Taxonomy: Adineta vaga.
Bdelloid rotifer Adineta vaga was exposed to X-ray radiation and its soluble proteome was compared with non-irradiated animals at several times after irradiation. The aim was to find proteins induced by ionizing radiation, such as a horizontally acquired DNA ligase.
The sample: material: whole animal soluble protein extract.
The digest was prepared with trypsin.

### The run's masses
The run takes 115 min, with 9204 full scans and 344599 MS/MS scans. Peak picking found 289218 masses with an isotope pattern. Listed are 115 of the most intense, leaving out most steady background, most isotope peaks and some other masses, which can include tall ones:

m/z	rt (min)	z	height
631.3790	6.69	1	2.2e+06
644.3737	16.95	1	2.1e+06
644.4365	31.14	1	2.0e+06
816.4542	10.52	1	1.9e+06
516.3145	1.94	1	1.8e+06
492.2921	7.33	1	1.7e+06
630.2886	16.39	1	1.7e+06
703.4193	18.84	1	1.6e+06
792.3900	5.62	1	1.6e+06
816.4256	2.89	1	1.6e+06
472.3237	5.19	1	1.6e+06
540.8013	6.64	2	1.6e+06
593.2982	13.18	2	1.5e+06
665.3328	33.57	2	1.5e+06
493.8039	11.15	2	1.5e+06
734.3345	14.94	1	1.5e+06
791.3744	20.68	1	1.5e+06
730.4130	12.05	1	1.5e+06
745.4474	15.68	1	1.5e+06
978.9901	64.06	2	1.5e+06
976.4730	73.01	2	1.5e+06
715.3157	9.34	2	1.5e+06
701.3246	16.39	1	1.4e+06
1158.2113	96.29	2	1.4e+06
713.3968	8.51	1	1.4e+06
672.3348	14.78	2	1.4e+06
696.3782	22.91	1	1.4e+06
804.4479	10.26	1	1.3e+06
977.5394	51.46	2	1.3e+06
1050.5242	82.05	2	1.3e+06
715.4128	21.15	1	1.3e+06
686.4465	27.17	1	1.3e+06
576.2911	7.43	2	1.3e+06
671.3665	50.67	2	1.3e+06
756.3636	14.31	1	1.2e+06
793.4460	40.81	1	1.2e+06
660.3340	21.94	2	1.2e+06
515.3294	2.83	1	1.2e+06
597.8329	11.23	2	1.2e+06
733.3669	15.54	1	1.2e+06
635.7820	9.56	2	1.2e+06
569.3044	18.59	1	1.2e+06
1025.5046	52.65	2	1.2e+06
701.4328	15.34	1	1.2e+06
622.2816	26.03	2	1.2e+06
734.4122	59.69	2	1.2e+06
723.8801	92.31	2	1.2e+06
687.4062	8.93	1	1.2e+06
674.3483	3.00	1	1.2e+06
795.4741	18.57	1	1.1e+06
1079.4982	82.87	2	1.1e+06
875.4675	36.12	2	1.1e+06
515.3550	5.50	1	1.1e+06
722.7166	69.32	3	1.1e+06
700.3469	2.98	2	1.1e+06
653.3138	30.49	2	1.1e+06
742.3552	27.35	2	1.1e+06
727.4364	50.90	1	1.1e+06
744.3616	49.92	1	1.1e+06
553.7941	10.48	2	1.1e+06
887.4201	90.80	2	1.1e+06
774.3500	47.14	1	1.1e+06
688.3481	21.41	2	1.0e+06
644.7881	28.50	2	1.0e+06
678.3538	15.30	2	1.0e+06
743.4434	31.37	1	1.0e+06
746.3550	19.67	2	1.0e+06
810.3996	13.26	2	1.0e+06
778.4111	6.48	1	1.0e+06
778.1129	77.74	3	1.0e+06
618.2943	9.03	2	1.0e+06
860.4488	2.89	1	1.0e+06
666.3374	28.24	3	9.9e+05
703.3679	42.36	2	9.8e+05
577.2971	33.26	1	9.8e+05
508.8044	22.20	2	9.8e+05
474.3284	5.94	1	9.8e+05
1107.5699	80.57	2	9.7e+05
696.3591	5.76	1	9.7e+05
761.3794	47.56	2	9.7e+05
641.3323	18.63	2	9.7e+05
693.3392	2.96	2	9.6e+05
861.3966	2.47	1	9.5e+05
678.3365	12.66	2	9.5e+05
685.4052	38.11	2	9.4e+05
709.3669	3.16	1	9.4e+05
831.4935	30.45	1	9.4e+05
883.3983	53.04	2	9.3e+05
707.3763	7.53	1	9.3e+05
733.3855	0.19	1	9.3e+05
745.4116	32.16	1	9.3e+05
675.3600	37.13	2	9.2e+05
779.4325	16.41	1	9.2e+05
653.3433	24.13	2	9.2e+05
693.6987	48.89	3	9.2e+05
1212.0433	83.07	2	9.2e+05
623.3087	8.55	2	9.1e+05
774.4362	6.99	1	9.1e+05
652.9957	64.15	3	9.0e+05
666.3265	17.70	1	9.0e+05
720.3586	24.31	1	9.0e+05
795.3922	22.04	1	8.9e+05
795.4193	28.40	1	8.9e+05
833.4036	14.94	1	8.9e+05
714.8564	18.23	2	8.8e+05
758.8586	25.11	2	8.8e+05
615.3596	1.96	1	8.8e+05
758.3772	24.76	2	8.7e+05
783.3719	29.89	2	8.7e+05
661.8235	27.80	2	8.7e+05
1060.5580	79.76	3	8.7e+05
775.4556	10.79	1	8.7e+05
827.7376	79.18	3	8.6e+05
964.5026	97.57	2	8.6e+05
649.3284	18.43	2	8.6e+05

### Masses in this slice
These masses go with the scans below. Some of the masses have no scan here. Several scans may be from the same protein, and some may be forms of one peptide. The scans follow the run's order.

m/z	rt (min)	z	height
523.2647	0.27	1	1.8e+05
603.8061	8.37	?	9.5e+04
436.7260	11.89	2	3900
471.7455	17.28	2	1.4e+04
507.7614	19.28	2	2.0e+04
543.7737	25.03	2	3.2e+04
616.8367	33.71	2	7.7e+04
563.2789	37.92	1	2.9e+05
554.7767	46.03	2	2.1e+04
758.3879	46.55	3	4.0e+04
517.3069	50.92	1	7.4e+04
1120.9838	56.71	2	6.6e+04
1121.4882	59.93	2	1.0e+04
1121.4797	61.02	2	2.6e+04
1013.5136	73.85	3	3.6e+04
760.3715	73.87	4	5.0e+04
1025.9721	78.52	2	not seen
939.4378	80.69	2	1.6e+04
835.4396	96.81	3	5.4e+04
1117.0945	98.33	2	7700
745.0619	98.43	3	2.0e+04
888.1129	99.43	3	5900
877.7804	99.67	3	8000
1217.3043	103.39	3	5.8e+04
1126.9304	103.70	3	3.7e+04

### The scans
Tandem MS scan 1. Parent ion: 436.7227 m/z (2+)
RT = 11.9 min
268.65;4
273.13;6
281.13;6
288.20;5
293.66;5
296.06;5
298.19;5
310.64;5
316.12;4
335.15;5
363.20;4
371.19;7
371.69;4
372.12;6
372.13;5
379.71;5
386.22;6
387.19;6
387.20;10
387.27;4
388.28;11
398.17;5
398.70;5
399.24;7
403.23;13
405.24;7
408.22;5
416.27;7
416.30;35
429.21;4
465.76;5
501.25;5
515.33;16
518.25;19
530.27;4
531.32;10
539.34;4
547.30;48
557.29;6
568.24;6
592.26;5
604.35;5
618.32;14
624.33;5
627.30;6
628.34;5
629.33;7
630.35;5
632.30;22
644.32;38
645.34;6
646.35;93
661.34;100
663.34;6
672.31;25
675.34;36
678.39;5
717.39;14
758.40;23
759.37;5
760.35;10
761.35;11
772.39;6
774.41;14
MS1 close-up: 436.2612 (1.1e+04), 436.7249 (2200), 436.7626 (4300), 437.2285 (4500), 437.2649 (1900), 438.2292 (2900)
Match: GGPNC(cam)VLR 75%
Source protein: a variant or close relative of RRM domain-containing protein (VCS650_LOCUS28838, A0A815AXU6, Adineta steineri), if the peptide is right
Fragment assignments: 288.20 y2, 371.19 y6-NH3^2, 372.13 int PNC(cam), 379.71 y6^2, 387.27 y3, 530.27 y4-NH3, 547.30 y4, 644.32 y5-NH3, 661.34 y5, 758.40 y6

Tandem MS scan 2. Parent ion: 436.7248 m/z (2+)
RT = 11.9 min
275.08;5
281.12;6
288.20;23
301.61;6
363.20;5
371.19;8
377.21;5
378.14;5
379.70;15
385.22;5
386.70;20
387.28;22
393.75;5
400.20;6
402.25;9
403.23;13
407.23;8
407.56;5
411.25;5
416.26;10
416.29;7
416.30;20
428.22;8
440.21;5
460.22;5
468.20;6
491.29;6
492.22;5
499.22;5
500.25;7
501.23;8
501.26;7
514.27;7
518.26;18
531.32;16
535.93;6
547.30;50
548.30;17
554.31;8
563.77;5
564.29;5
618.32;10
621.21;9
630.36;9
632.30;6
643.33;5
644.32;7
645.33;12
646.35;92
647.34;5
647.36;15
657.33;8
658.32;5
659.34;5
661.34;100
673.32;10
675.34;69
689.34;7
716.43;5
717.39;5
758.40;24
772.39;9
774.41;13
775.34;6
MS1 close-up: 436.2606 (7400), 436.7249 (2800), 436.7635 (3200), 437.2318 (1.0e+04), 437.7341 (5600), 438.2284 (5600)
Match: GGPNC(cam)VLR 90%
Source protein: a variant or close relative of RRM domain-containing protein (VCS650_LOCUS28838, A0A815AXU6, Adineta steineri)
Fragment assignments: 288.20 y2, 371.19 y6-NH3^2, 379.70 y6^2, 387.28 y3, 428.22 parent-NH3^2, 547.30 y4, 644.32 y5-NH3, 661.34 y5, 758.40 y6

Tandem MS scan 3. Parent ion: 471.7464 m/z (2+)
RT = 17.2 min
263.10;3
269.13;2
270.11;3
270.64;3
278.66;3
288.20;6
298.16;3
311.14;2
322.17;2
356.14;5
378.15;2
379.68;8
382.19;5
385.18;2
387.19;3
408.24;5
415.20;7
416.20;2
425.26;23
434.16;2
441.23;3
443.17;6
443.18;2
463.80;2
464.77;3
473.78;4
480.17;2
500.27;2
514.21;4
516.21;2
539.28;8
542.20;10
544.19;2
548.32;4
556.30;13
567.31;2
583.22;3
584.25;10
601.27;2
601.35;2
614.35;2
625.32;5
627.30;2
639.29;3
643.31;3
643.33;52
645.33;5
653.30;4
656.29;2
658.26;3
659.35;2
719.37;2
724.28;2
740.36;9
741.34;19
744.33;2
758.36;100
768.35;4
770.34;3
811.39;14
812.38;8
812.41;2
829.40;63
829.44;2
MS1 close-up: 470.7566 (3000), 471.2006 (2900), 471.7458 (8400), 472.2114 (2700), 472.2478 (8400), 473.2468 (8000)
Match: LADSMHLR 99%
Source protein: RRM domain-containing protein (VCS650_LOCUS28838, A0A815AXU6, Adineta steineri)
Fragment assignments: 278.66 y4^2, 288.20 y2, 322.17 y5^2, 356.14 int SMH, 379.68 y6^2, 382.19 int MHL, 387.19 b4, 408.24 y3-NH3, 415.20 y7^2, 425.26 y3, 539.28 y4-NH3, 556.30 y4, 625.32 y5-H2O, 643.33 y5, 740.36 y6-H2O, 741.34 y6-NH3, 758.36 y6, 811.39 y7-H2O, 812.38 y7-NH3, 829.40 y7

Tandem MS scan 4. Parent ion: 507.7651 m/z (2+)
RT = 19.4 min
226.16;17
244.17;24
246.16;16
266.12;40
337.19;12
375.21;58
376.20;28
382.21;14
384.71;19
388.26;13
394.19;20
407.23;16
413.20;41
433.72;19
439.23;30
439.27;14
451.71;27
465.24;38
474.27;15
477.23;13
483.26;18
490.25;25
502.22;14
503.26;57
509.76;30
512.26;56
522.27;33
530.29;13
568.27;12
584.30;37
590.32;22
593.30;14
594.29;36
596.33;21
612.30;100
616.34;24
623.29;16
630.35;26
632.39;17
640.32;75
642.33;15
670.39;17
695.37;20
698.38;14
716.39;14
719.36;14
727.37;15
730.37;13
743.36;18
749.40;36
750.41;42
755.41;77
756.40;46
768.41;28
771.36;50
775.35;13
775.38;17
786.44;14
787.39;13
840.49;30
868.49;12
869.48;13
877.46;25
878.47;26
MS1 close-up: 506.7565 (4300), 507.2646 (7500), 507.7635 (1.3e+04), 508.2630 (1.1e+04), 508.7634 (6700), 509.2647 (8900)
Match: HQFVQMPK 98%
Source protein: RRM domain-containing protein (VCS650_LOCUS28838, A0A815AXU6, Adineta steineri)
Fragment assignments: 226.16 y2-H2O, 244.17 y2, 266.12 b2, 375.21 y3, 413.20 b3, 503.26 y4, 512.26 b4, 623.29 b5-NH3, 640.32 b5, 743.36 a6, 749.40 y6, 771.36 b6, 877.46 y7, 878.47 y7 iso1

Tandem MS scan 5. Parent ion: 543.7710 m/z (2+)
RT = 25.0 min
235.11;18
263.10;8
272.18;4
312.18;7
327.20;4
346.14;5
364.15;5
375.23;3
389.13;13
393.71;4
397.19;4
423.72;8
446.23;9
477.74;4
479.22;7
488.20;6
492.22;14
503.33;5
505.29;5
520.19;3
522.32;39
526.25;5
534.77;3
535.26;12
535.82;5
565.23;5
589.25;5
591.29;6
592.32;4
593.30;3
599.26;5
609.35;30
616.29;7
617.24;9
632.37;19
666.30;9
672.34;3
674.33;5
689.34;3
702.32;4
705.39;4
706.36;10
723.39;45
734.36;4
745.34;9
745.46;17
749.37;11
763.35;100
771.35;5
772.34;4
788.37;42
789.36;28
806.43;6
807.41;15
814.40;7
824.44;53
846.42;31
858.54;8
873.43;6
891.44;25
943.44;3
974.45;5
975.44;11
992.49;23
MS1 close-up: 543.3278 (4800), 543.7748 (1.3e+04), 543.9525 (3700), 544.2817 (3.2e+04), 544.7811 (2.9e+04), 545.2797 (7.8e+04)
Match: DFTNSPLHR 99%
Source protein: RRM domain-containing protein (VCS650_LOCUS28838, A0A815AXU6, Adineta steineri)
Fragment assignments: 235.11 a2, 263.10 b2, 312.18 y2, 346.14 b3-H2O, 364.15 b3, 477.74 y8-NH3^2, 505.29 y4-NH3, 522.32 y4, 534.77 parent-H2O^2, 535.26 parent-NH3^2, 565.23 b5, 592.32 y5-NH3, 609.35 y5, 705.39 y6-H2O, 706.36 y6-NH3, 723.39 y6, 806.43 y7-H2O, 807.41 y7-NH3, 824.44 y7

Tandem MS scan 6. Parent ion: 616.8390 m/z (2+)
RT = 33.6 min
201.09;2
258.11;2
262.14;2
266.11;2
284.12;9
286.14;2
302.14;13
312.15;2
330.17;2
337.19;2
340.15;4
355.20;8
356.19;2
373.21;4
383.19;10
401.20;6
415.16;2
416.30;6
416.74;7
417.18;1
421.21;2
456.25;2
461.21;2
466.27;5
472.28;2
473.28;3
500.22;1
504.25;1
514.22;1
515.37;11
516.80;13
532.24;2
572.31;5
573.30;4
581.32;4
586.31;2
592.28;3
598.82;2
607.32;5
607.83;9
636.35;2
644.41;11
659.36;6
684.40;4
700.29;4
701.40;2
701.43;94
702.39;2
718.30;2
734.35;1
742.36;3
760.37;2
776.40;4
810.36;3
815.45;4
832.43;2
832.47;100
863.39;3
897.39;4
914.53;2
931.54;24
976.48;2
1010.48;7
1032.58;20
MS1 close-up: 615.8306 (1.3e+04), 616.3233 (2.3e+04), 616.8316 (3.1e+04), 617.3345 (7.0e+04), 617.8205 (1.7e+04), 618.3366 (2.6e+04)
Match: AETVMGEVLKR 99%
Source protein: NADP-dependent oxidoreductase domain-containing protein (XAT740_LOCUS43171, A0A815X9V3, Adineta ricciae)
Fragment assignments: 201.09 b2, 284.12 b3-H2O, 286.14 int GEV, 302.14 b3, 312.15 int ETV-H2O, 330.17 int ETV, 373.21 a4, 383.19 b4-H2O, 401.20 b4, 416.30 y3, 416.74 y7^2, 417.18 int VMGE, 461.21 int ETVM, 466.27 y8^2, 504.25 a5, 515.37 y4, 516.80 y9^2, 532.24 b5, 572.31 y10-H2O^2, 581.32 y10^2, 607.83 parent-H2O^2, 644.41 y5, 684.40 y6-NH3, 700.29 b7-H2O, 701.43 y6, 718.30 b7, 815.45 y7-NH3, 832.47 y7, 914.53 y8-NH3, 931.54 y8, 1032.58 y9

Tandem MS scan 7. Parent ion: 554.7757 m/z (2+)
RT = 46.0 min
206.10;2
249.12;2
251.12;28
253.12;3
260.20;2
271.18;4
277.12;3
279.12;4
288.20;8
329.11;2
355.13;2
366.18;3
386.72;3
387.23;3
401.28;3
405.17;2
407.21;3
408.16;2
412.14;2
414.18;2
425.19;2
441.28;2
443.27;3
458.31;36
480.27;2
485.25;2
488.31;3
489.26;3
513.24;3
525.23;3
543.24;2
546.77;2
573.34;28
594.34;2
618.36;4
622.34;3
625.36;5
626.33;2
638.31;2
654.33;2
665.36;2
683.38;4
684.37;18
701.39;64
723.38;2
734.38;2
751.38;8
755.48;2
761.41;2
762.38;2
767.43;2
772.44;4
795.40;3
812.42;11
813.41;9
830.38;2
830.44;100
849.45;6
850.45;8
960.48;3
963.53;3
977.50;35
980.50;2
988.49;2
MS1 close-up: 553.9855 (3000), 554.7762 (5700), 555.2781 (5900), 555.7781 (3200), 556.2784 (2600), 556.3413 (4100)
Match: MFEQDGILR 99%
Source protein: NADP-dependent oxidoreductase domain-containing protein (XAT740_LOCUS43171, A0A815X9V3, Adineta ricciae)
Fragment assignments: 249.12 int FE-CO, 251.12 a2, 271.18 y2-NH3, 277.12 int FE, 279.12 b2, 288.20 y2, 401.28 y3, 405.17 int FEQ, 407.21 y7-NH3^2, 408.16 b3, 441.28 y4-NH3, 458.31 y4, 489.26 y8^2, 573.34 y5, 683.38 y6-H2O, 684.37 y6-NH3, 701.39 y6, 812.42 y7-H2O, 813.41 y7-NH3, 830.44 y7, 960.48 y8-NH3, 977.50 y8

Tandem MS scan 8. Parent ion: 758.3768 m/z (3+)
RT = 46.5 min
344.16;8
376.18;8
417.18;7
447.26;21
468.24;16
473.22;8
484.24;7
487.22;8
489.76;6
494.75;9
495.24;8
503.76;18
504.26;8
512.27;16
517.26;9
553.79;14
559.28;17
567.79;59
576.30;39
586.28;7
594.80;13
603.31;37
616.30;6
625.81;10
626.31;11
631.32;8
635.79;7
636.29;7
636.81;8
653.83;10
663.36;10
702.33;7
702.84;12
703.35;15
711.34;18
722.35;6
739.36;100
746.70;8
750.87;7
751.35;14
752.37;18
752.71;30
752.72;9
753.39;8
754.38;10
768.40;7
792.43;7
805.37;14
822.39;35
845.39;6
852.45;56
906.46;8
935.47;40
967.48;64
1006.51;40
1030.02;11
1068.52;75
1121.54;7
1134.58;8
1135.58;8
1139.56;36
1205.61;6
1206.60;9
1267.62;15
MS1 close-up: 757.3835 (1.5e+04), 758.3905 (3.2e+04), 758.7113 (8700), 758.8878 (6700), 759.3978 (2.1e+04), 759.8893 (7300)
Match: TNQQAHAALAQATDLYETAQK 99%
Source protein: RRM domain-containing protein (VCS650_LOCUS28838, A0A815AXU6, Adineta steineri)
Fragment assignments: 344.16 b3, 376.18 b7^2, 447.26 y4, 468.24 b9^2, 484.24 y8^2, 494.75 b10-H2O^2, 495.24 b10-NH3^2, 503.76 b10^2, 559.28 y5-NH3, 567.79 b11^2, 576.30 y5, 594.80 b12-NH3^2, 603.31 b12^2, 625.81 y11-NH3^2, 626.31 y11-NH3^2 iso1, 653.83 b13^2, 702.33 b14-H2O^2, 702.84 b14-NH3^2, 711.34 b14^2, 739.36 y6, 751.35 b7, 752.37 parent-H2O^3, 752.71 parent-NH3^3, 753.39 y14-NH3^2, 805.37 b8-NH3, 822.39 b8, 852.45 y7, 935.47 b9, 967.48 y8, 1006.51 b10, 1068.52 y9, 1121.54 y10-H2O, 1134.58 b11, 1135.58 b11 iso1, 1139.56 y10, 1205.61 b12, 1206.60 b12 iso1, 1267.62 y11

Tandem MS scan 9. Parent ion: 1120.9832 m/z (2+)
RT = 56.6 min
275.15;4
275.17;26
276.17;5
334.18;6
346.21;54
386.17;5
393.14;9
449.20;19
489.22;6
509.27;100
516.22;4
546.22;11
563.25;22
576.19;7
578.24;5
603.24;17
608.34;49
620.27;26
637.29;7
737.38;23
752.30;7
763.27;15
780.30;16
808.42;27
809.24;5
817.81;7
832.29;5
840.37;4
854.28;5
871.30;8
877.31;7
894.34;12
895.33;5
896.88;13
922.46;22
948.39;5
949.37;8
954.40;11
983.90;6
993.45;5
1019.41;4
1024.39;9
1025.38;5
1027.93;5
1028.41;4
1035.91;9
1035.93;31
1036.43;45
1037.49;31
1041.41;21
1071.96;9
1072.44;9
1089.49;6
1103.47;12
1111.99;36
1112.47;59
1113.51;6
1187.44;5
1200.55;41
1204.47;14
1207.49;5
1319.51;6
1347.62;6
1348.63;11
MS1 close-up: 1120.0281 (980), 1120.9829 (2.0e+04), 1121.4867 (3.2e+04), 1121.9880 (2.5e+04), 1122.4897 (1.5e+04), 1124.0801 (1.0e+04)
Match: VAYDNGC(cam)NFYDNAEVYAAGK 99%
Source protein: NADP-dependent oxidoreductase domain-containing protein (XAT740_LOCUS43171, A0A815X9V3, Adineta ricciae)
Fragment assignments: 275.17 y3, 334.18 b3, 346.21 y4, 449.20 b4, 509.27 y5, 546.22 b5-NH3, 563.25 b5, 603.24 b6-NH3, 608.34 y6, 620.27 b6, 737.38 y7, 752.30 a7, 763.27 b7-NH3, 780.30 b7, 808.42 y8, 877.31 b8-NH3, 894.34 b8, 896.88 y16^2, 922.46 y9, 954.40 y17^2, 1024.39 b9-NH3, 1035.93 y18^2, 1036.43 y18^2 iso1, 1037.49 y10, 1041.41 b9, 1111.99 parent-H2O^2, 1112.47 parent-NH3^2, 1187.44 b10-NH3, 1200.55 y11, 1204.47 b10, 1319.51 b11, 1347.62 y12

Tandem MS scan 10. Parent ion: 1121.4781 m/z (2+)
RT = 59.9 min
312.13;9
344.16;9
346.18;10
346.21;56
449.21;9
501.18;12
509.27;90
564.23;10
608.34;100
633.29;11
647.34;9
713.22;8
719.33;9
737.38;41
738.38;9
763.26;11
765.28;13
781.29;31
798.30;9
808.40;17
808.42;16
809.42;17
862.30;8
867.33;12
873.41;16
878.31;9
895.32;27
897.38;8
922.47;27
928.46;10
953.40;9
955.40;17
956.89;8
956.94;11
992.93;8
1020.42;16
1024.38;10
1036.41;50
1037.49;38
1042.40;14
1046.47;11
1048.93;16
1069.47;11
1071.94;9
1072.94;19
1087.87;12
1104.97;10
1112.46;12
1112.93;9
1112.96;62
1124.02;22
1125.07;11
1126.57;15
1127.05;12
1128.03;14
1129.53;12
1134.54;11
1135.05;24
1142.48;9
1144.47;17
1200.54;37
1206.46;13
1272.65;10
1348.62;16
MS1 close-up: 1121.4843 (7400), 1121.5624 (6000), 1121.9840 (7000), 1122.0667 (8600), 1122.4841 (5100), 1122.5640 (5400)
Against scan 9, the neutral mass is about 0.99 Da heavier. The peaks in common include that scan's y4, y5, y6, y7, y8, y9, y10 and y11. Moved by the same mass, divided by the ion's charge: scan 9's b5 to 564.23, b7 to 781.29, b8 to 895.32, b9 to 1042.40, y16^2 to 897.38.
Match: VAYDN(deam)GC(cam)NFYDNAEVYAAGK 98%
Source protein: NADP-dependent oxidoreductase domain-containing protein (XAT740_LOCUS43171, A0A815X9V3, Adineta ricciae)
Fragment assignments: 346.21 y4, 449.21 b4, 509.27 y5, 564.23 b5, 608.34 y6, 737.38 y7, 781.29 b7, 808.42 y8, 867.33 a8, 878.31 b8-NH3, 895.32 b8, 897.38 y16^2, 922.47 y9, 1024.38 b9-H2O, 1036.41 y18^2, 1037.49 y10, 1042.40 b9, 1071.94 y19^2, 1112.46 parent-H2O^2, 1112.96 parent-NH3^2, 1200.54 y11

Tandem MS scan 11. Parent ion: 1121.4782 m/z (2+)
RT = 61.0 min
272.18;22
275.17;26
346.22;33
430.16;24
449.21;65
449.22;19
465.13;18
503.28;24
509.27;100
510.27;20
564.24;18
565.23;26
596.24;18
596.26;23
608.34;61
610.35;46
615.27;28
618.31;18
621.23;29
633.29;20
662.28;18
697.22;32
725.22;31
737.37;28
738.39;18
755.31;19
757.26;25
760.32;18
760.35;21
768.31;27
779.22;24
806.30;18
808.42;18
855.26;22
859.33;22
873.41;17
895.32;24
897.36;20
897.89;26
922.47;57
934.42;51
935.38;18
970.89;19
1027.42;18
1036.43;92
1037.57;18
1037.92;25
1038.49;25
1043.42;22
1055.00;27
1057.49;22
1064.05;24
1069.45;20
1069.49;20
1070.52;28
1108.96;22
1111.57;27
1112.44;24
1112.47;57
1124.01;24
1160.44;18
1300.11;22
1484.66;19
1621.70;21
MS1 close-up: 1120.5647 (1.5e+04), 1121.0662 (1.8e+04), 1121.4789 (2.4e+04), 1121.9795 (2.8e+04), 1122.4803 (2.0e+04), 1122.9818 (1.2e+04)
The same precursor as scan 10. The peaks in common include scan 10's b8, y5, y6, y7, y8, y9, y16^2 and y18^2.
Match: VAYDN(deam)GC(cam)NFYDNAEVYAAGK 85%; alternatively VAYDNGC(cam)N(deam)FYDNAEVYAAGK 5%
Same sequence; the site is what is uncertain.
Source protein: NADP-dependent oxidoreductase domain-containing protein (XAT740_LOCUS43171, A0A815X9V3, Adineta ricciae)
Fragment assignments (top candidate): 275.17 y3, 430.16 int DNAE, 449.21 b4, 509.27 y5, 608.34 y6, 737.37 y7, 808.42 y8, 895.32 b8, 897.36 y16^2, 922.47 y9, 1027.42 y18-H2O^2, 1036.43 y18^2, 1112.47 parent-H2O^2, 1621.70 y14

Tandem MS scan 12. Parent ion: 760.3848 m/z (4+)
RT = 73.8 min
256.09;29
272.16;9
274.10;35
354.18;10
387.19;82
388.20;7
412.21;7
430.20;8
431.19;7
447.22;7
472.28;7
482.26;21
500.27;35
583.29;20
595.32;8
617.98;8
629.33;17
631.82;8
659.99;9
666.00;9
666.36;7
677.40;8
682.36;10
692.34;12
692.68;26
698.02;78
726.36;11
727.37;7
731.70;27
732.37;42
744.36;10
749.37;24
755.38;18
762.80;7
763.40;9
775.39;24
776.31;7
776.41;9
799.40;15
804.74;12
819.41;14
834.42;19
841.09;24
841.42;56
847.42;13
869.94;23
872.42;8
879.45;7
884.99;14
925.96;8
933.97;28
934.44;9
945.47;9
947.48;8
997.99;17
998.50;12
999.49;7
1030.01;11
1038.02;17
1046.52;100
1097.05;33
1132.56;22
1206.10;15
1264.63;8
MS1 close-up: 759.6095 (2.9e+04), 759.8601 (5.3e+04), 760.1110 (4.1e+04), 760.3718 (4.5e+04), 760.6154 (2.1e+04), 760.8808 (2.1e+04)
Match: DSALIQFATPQQAAVAHQNLDHVTMFGK 99%
Source protein: RRM domain-containing protein (VCS650_LOCUS28838, A0A815AXU6, Adineta steineri)
Fragment assignments: 256.09 b3-H2O, 272.16 int SAL, 274.10 b3, 354.18 int PQQ, 387.19 b4, 472.28 a5, 482.26 b5-H2O, 500.27 b5, 583.29 y5, 595.32 int PQQAAV, 682.36 y6, 698.02 y19^3, 731.70 y20^3, 749.37 y13^2, 755.38 y21^3, 775.39 b7, 819.41 y7, 834.42 y15^2, 869.94 y16^2, 933.97 y17^2, 934.44 y8, 947.48 b9, 997.99 y18^2, 1038.02 y19-NH3^2, 1046.52 y19^2, 1097.05 y20^2, 1132.56 y21^2, 1206.10 y22^2

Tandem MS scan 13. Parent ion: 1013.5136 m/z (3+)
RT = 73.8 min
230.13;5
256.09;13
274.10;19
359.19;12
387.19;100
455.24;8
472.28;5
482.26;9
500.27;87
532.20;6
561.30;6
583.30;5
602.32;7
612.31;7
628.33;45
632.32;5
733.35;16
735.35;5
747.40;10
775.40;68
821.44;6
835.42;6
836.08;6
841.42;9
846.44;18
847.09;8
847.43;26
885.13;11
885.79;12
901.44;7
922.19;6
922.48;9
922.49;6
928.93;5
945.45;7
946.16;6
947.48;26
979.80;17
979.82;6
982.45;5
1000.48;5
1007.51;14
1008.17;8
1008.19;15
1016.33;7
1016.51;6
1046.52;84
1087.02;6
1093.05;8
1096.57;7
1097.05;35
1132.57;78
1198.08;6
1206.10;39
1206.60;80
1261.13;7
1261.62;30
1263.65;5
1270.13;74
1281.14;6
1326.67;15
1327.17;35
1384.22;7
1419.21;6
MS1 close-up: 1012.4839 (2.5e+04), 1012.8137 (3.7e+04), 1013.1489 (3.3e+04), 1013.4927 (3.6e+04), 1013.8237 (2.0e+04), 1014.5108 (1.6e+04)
Same neutral mass as scan 12, at another charge and at about the same time. Shared peaks include that scan's b5, b7, b9, y5, y19^2, y20^2, y21^2 and y22^2.
Match: DSALIQFATPQQAAVAHQNLDHVTMFGK 90%
Source protein: RRM domain-containing protein (VCS650_LOCUS28838, A0A815AXU6, Adineta steineri)
Fragment assignments: 256.09 b3-H2O, 274.10 b3, 359.19 a4, 387.19 b4, 482.26 b5-H2O, 500.27 b5, 583.30 y5, 628.33 b6, 747.40 a7, 775.40 b7, 846.44 b8, 922.48 y25^3, 946.16 y26^3, 947.48 b9, 1007.51 parent-H2O^3, 1046.52 y19^2, 1097.05 y20^2, 1132.57 y21^2, 1206.10 y22^2, 1206.60 y22^2 iso1, 1261.13 y23-H2O^2, 1261.62 y23-NH3^2, 1270.13 y23^2, 1326.67 y24^2, 1327.17 y24^2 iso1

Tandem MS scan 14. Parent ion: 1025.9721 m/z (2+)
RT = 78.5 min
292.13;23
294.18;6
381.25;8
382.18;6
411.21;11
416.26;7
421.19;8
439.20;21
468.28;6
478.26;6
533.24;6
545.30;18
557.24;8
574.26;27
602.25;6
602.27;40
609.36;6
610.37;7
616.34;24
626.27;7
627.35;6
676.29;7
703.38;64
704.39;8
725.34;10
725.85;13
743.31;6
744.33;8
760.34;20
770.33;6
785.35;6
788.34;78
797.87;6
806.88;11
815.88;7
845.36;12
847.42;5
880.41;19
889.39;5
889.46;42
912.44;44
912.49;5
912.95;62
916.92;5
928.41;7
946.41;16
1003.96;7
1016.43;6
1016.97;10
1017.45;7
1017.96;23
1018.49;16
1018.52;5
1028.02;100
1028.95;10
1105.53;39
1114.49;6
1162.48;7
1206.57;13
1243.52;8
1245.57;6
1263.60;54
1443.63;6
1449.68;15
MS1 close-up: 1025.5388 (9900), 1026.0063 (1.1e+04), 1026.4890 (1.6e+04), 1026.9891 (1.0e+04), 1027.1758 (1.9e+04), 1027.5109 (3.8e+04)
Match: GYAFYWGTSEWSAEQIR 99%
Source protein: NADP-dependent oxidoreductase domain-containing protein (XAT740_LOCUS43171, A0A815X9V3, Adineta ricciae)
Fragment assignments: 292.13 b3, 382.18 int YAF, 416.26 y3, 421.19 b4-H2O, 439.20 b4, 545.30 y4, 574.26 a5, 602.27 b5, 616.34 y5, 703.38 y6, 725.34 y12^2, 725.85 y12^2 iso1, 760.34 a6, 770.33 b6-H2O, 788.34 b6, 797.87 y13-H2O^2, 806.88 y13^2, 845.36 b7, 880.41 y14^2, 889.46 y7, 928.41 b8-H2O, 946.41 b8, 1016.97 parent-H2O^2, 1017.45 parent-NH3^2, 1018.49 y8, 1105.53 y9, 1162.48 b10, 1206.57 y10, 1245.57 y11-H2O, 1263.60 y11, 1449.68 y12

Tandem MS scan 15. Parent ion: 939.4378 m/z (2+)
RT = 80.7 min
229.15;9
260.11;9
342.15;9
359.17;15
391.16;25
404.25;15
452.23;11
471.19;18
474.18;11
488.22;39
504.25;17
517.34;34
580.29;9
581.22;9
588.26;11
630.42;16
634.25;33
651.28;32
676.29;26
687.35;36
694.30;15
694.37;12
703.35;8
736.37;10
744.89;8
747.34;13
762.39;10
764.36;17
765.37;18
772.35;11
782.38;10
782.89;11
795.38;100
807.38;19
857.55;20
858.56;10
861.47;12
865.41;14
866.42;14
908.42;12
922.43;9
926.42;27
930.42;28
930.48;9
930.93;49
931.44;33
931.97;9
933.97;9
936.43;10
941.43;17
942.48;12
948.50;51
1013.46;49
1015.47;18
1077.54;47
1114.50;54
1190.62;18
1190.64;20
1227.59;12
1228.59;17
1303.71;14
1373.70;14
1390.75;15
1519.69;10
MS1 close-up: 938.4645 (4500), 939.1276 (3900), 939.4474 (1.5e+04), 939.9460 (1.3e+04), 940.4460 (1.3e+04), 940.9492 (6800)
Match: QMVEYLTSMPTMFSGR 99%
Source protein: a variant or close relative of RRM domain-containing protein (VCS650_LOCUS28838, A0A815AXU6, Adineta steineri)
Fragment assignments: 260.11 b2, 342.15 b3-NH3, 359.17 b3, 471.19 b4-NH3, 488.22 b4, 634.25 b5-NH3, 651.28 b5, 736.37 a6, 747.34 b6-NH3, 764.36 b6, 795.38 y7, 865.41 b7, 866.42 b7 iso1, 926.42 y8, 930.42 parent-H2O^2, 930.93 parent-NH3^2, 1013.46 y9, 1114.50 y10, 1227.59 y11, 1228.59 y11 iso1, 1519.69 y13

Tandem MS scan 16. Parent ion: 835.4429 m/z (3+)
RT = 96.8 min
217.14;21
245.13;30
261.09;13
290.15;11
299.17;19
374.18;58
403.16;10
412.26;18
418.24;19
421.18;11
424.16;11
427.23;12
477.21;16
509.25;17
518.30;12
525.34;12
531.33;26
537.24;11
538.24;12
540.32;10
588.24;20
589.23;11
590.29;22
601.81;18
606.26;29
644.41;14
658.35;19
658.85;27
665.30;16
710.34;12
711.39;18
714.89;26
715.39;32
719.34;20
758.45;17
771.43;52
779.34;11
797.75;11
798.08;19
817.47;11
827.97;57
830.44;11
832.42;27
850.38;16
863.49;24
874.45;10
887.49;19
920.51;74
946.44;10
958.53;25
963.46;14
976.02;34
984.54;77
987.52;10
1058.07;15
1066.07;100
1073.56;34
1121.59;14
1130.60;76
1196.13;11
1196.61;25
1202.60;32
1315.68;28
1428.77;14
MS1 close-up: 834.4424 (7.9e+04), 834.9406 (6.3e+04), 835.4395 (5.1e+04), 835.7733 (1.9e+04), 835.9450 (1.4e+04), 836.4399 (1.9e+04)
Match: LMEYQNAILIIEDAENIIKDR 99%
Source protein: ATPase AAA-type core domain-containing protein (EDS130_LOCUS3918, A0A813RHT8, Adineta ricciae)
Fragment assignments: 217.14 a2, 245.13 b2, 261.09 int ME, 290.15 y2, 299.17 int NAI, 374.18 b3, 403.16 int EYQ-H2O, 412.26 int NAIL, 418.24 y3, 421.18 int EYQ, 424.16 int MEY, 477.21 int YQNA, 509.25 a4, 531.33 y4, 537.24 b4, 601.81 y10^2, 644.41 y5, 658.35 y11^2, 658.85 y11^2 iso1, 665.30 b5, 714.89 y12^2, 715.39 y12^2 iso1, 758.45 y6, 771.43 y13^2, 779.34 b6, 797.75 y20^3, 798.08 y20^3 iso1, 827.97 y14^2, 850.38 b7, 863.49 y15^2, 887.49 y7, 920.51 y16^2, 946.44 b8-NH3, 958.53 y8, 963.46 b8, 976.02 y17-NH3^2, 984.54 y17^2, 1066.07 y18^2, 1073.56 y9, 1121.59 y19-H2O^2, 1130.60 y19^2, 1196.13 y20^2, 1202.60 y10, 1315.68 y11, 1428.77 y12

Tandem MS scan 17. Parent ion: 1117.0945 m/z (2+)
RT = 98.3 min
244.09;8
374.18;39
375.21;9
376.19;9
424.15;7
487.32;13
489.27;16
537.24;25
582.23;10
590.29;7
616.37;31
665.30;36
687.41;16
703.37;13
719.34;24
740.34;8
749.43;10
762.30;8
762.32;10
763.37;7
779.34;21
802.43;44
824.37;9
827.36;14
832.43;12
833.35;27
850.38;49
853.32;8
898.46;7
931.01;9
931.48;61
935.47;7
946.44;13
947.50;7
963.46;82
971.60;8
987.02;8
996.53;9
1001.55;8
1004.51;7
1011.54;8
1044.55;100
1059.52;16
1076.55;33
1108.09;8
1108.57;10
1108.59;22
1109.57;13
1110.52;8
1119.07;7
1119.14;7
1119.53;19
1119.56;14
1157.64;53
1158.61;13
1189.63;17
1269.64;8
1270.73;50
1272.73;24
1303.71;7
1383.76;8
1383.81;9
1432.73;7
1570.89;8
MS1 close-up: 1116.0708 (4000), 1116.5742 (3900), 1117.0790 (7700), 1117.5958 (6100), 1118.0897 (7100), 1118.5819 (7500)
Against scan 16, this peptide measures about 271.13 Da lighter. The peaks in common include that scan's b3, b4, b5, b6, b7 and b8. Shifted by that mass: scan 16's y6 to 487.32 (y4 here), y7 to 616.37 (y5 here), y8 to 687.41 (y6 here), y9 to 802.43 (y7 here), y10 to 931.48 (y8 here).
Match: LMEYQNAILIIEDAENIIK 99%
Source protein: ATPase AAA-type core domain-containing protein (EDS130_LOCUS3918, A0A813RHT8, Adineta ricciae)
Fragment assignments: 244.09 int EN, 374.18 b3, 424.15 int MEY, 487.32 y4, 537.24 b4, 616.37 y5, 665.30 b5, 687.41 y6, 762.32 b6-NH3, 779.34 b6, 802.43 y7, 833.35 b7-NH3, 850.38 b7, 931.48 y8, 935.47 a8, 946.44 b8-NH3, 963.46 b8, 1044.55 y9, 1059.52 b9-NH3, 1076.55 b9, 1108.09 parent-H2O^2, 1108.57 parent-NH3^2, 1157.64 y10, 1189.63 b10, 1270.73 y11, 1383.81 y12

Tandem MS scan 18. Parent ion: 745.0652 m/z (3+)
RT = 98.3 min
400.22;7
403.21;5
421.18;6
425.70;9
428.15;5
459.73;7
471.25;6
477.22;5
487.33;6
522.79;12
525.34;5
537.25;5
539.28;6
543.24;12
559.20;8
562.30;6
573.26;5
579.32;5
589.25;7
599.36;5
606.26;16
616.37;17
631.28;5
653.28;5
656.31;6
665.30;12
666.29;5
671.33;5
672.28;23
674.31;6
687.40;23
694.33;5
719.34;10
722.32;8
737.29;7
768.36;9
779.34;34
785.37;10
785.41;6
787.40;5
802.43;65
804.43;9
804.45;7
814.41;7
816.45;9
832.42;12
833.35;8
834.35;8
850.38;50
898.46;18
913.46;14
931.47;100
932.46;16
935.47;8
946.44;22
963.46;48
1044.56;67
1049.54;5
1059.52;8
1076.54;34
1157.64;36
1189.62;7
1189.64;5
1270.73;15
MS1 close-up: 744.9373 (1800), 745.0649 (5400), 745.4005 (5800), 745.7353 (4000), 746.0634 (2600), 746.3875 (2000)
The same neutral mass as scan 17, at another charge and at about the same time. Recurring here: that scan's y4, y5, y6, y7, y8, y9, y10 and y11.
Match: LMEYQNAILIIEDAENIIK 99%
Source protein: ATPase AAA-type core domain-containing protein (EDS130_LOCUS3918, A0A813RHT8, Adineta ricciae)
Fragment assignments: 471.25 int IIED, 487.33 y4, 522.79 y9^2, 537.25 b4, 579.32 y10^2, 616.37 y5, 665.30 b5, 687.40 y6, 779.34 b6, 785.41 y7-NH3, 802.43 y7, 833.35 b7-NH3, 850.38 b7, 913.46 y8-H2O, 931.47 y8, 935.47 a8, 946.44 b8-NH3, 963.46 b8, 1044.56 y9, 1059.52 b9-NH3, 1076.54 b9, 1157.64 y10, 1189.64 b10, 1270.73 y11

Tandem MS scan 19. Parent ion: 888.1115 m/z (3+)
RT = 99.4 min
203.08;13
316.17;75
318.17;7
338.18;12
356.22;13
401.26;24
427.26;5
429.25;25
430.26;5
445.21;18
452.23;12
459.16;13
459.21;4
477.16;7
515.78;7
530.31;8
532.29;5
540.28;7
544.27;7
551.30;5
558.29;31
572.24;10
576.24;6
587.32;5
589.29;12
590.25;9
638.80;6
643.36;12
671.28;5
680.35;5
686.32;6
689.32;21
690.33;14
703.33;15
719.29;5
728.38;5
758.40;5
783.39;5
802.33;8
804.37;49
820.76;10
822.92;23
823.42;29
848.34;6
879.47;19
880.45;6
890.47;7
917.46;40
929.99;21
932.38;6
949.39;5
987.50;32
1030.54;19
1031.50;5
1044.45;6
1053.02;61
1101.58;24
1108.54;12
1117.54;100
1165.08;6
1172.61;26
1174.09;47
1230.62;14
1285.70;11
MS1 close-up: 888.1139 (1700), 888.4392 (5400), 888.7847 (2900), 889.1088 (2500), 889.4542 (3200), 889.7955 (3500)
Match: MALIEMDTIEETIAALINTHNYR 99%
Source protein: a variant or close relative of RRM domain-containing protein (VCS650_LOCUS28838, A0A815AXU6, Adineta steineri)
Fragment assignments: 203.08 b2, 316.17 b3, 338.18 y2, 356.22 int LIE, 401.26 a4, 427.26 int ALIE, 429.25 b4, 452.23 y3, 459.21 int DTIE, 477.16 int EMDT, 515.78 y8^2, 540.28 b5-H2O, 551.30 y9^2, 558.29 b5, 589.29 y4, 643.36 y11^2, 690.33 y5, 758.40 y13^2, 804.37 b7, 820.76 y21^3, 822.92 y14^2, 823.42 y14^2 iso1, 879.47 y15^2, 917.46 y7, 929.99 y16^2, 987.50 y17^2, 1030.54 y8, 1053.02 y18^2, 1101.58 y9, 1108.54 y19-H2O^2, 1117.54 y19^2, 1165.08 y20-H2O^2, 1172.61 y10, 1174.09 y20^2, 1230.62 y21^2, 1285.70 y11

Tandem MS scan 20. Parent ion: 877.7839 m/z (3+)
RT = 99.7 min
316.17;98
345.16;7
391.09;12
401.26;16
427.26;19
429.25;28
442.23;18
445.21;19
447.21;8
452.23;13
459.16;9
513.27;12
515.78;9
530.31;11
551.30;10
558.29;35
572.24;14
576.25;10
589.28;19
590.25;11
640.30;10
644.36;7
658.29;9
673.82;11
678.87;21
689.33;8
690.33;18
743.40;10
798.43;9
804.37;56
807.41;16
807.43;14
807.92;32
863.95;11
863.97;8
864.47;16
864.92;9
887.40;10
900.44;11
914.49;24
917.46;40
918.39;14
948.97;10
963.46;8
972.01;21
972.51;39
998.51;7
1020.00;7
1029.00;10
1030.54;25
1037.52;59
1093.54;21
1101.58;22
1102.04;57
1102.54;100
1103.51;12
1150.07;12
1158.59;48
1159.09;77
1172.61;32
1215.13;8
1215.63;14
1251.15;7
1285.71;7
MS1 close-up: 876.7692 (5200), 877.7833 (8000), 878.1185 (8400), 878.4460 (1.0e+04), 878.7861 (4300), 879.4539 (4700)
Match: none found

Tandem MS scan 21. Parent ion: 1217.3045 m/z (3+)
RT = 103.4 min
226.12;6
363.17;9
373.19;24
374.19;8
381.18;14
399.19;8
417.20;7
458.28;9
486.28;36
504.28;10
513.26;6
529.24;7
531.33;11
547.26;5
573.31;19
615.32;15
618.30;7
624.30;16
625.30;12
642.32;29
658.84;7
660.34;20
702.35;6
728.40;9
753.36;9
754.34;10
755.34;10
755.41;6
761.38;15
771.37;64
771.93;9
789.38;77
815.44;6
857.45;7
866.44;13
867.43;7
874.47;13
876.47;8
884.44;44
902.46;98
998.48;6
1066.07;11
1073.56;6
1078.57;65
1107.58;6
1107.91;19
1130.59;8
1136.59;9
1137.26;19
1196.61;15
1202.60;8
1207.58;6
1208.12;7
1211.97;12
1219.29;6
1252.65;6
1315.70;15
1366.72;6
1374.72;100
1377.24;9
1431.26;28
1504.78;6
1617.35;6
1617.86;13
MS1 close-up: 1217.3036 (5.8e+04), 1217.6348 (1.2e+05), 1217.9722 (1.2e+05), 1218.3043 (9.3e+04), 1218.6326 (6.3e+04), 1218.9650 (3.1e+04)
Compared with scan 16, this peptide measures about 1145.58 Da heavier. Shared peaks include scan 16's y4, y9, y10, y11, y18^2 and y19^2.
Match: EISSPQFLPFLMEYQNAILIIEDAENIIKDR 90%
Source protein: ATPase AAA-type core domain-containing protein (EDS130_LOCUS3918, A0A813RHT8, Adineta ricciae)
Fragment assignments: 226.12 int PQ, 373.19 int PQF, 399.19 b4-H2O, 417.20 b4, 531.33 y4, 618.30 int PFLME, 624.30 b6-H2O, 642.32 b6, 761.38 a7, 771.37 b7-H2O, 789.38 b7, 874.47 a8, 884.44 b8-H2O, 902.46 b8, 1066.07 y18^2, 1073.56 y9, 1107.58 y28^3, 1107.91 y28^3 iso1, 1130.59 y19^2, 1136.59 y29^3, 1202.60 y10, 1252.65 y21^2, 1315.70 y11, 1374.72 y23^2, 1431.26 y24^2, 1504.78 y25^2, 1617.35 y27^2, 1617.86 y27^2 iso1

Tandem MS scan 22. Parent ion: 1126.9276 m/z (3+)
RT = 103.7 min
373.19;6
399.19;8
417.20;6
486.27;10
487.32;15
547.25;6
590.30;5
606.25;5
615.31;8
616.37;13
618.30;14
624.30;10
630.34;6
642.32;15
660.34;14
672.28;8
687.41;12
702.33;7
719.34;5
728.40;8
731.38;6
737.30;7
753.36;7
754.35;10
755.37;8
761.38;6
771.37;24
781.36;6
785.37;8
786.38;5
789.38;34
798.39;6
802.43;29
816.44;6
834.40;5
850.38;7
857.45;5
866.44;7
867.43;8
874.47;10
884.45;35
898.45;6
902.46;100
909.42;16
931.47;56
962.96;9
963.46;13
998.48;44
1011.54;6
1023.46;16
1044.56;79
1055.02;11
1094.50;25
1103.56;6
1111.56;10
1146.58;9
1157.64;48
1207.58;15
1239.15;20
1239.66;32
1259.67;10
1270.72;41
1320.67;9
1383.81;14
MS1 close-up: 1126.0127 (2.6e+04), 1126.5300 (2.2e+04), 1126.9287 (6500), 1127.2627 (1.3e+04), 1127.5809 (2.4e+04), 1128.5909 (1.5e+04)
Relative to scan 21, this peptide measures about 271.13 Da lighter. Shared peaks include scan 21's b4, b6, b7 and b8. Moved by the same mass, divided by the ion's charge: scan 21's y9 to 802.43 (y7 here), y10 to 931.47 (y8 here), y11 to 1044.56 (y9 here), y23^2 to 1239.15 (y21^2 here).
Match: EISSPQFLPFLMEYQNAILIIEDAENIIK 99%
Source protein: ATPase AAA-type core domain-containing protein (EDS130_LOCUS3918, A0A813RHT8, Adineta ricciae)
Fragment assignments: 373.19 int PQF, 399.19 b4-H2O, 417.20 b4, 486.27 int PQFL, 487.32 y4, 616.37 y5, 618.30 int PFLME, 624.30 b6-H2O, 642.32 b6, 687.41 y6, 761.38 a7, 771.37 b7-H2O, 781.36 int PFLMEY, 789.38 b7, 802.43 y7, 874.47 a8, 884.45 b8-H2O, 902.46 b8, 931.47 y8, 1044.56 y9, 1146.58 b10, 1157.64 y10, 1239.15 y21^2, 1239.66 y21^2 iso1, 1259.67 b11, 1270.72 y11, 1383.81 y12

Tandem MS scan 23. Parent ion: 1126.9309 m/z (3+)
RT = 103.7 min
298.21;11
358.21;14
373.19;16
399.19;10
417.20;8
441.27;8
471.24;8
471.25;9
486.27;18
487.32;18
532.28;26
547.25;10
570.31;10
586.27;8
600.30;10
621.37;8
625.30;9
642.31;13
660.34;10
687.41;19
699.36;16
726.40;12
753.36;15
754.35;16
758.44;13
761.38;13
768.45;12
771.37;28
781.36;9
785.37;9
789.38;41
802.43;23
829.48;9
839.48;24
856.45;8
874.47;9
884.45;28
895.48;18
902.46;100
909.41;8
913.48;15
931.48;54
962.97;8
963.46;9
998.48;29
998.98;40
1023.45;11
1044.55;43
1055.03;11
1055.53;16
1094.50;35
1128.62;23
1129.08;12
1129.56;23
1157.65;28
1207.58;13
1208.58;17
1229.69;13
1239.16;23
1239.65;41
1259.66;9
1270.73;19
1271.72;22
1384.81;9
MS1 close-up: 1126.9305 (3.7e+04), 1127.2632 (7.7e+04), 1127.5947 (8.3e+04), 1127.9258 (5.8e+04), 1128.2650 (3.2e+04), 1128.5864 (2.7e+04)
The same precursor as scan 22 and at about the same time. The peaks in common include scan 22's y4, y6, y7, y8, y9, y10, y11 and y21^2.
Match: EISSPQFLPFLMEYQNAILIIEDAENIIK 90%
Source protein: ATPase AAA-type core domain-containing protein (EDS130_LOCUS3918, A0A813RHT8, Adineta ricciae)
Fragment assignments: 298.21 int AIL, 358.21 int FLP, 373.19 int PQF, 399.19 b4-H2O, 417.20 b4, 471.25 int IIED, 486.27 int PQFL, 487.32 y4, 570.31 y10-H2O^2, 642.31 b6, 687.41 y6, 761.38 a7, 771.37 b7-H2O, 781.36 int PFLMEY, 789.38 b7, 802.43 y7, 884.45 b8-H2O, 902.46 b8, 931.48 y8, 1044.55 y9, 1129.56 b10-NH3, 1157.65 y10, 1239.16 y21^2, 1239.65 y21^2 iso1, 1259.66 b11, 1270.73 y11, 1271.72 y11 iso1

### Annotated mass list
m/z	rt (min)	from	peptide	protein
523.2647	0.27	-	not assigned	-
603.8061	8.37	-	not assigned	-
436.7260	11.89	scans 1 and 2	GGPNC(cam)VLR	a variant or close relative of RRM domain-containing protein (A0A815AXU6)
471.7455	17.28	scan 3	LADSMHLR	RRM domain-containing protein (A0A815AXU6)
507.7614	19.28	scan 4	HQFVQMPK	RRM domain-containing protein (A0A815AXU6)
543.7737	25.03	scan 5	DFTNSPLHR	RRM domain-containing protein (A0A815AXU6)
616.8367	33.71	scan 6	AETVMGEVLKR	NADP-dependent oxidoreductase domain-containing protein (A0A815X9V3)
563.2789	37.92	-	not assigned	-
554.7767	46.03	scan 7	MFEQDGILR	NADP-dependent oxidoreductase domain-containing protein (A0A815X9V3)
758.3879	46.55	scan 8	TNQQAHAALAQATDLYETAQK	RRM domain-containing protein (A0A815AXU6)
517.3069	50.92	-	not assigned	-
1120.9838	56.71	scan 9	VAYDNGC(cam)NFYDNAEVYAAGK	NADP-dependent oxidoreductase domain-containing protein (A0A815X9V3)
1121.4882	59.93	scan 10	VAYDN(deam)GC(cam)NFYDNAEVYAAGK	NADP-dependent oxidoreductase domain-containing protein (A0A815X9V3)
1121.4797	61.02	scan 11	VAYDN(deam)GC(cam)NFYDNAEVYAAGK (site uncertain)	NADP-dependent oxidoreductase domain-containing protein (A0A815X9V3)
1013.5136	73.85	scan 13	DSALIQFATPQQAAVAHQNLDHVTMFGK	RRM domain-containing protein (A0A815AXU6)
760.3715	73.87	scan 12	DSALIQFATPQQAAVAHQNLDHVTMFGK	RRM domain-containing protein (A0A815AXU6)
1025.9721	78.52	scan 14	GYAFYWGTSEWSAEQIR	NADP-dependent oxidoreductase domain-containing protein (A0A815X9V3)
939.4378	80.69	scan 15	QMVEYLTSMPTMFSGR	a variant or close relative of RRM domain-containing protein (A0A815AXU6)
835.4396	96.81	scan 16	LMEYQNAILIIEDAENIIKDR	ATPase AAA-type core domain-containing protein (A0A813RHT8)
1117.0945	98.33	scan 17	LMEYQNAILIIEDAENIIK	ATPase AAA-type core domain-containing protein (A0A813RHT8)
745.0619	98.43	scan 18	LMEYQNAILIIEDAENIIK	ATPase AAA-type core domain-containing protein (A0A813RHT8)
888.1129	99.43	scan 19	MALIEMDTIEETIAALINTHNYR	a variant or close relative of RRM domain-containing protein (A0A815AXU6)
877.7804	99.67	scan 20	not assigned	-
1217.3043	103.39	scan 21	EISSPQFLPFLMEYQNAILIIEDAENIIKDR	ATPase AAA-type core domain-containing protein (A0A813RHT8)
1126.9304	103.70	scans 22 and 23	EISSPQFLPFLMEYQNAILIIEDAENIIK	ATPase AAA-type core domain-containing protein (A0A813RHT8)

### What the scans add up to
- Scans 2, 3, 4, 5, 8, 12, 13, 15 and 19: 8 peptides of RRM domain-containing protein (VCS650_LOCUS28838, A0A815AXU6, Adineta steineri) or of its close relatives. Scan 1 may belong here too.
- Scans 6, 7, 9, 10, 11 and 14: 4 peptides of NADP-dependent oxidoreductase domain-containing protein (XAT740_LOCUS43171, A0A815X9V3, Adineta ricciae). These scans cover residues 48-87 and 164-180 of its 368 residues.
- Scans 16, 17, 18, 21, 22 and 23: 4 peptides of ATPase AAA-type core domain-containing protein (EDS130_LOCUS3918, A0A813RHT8, Adineta ricciae). These scans cover residues 271-301 of its 397 residues.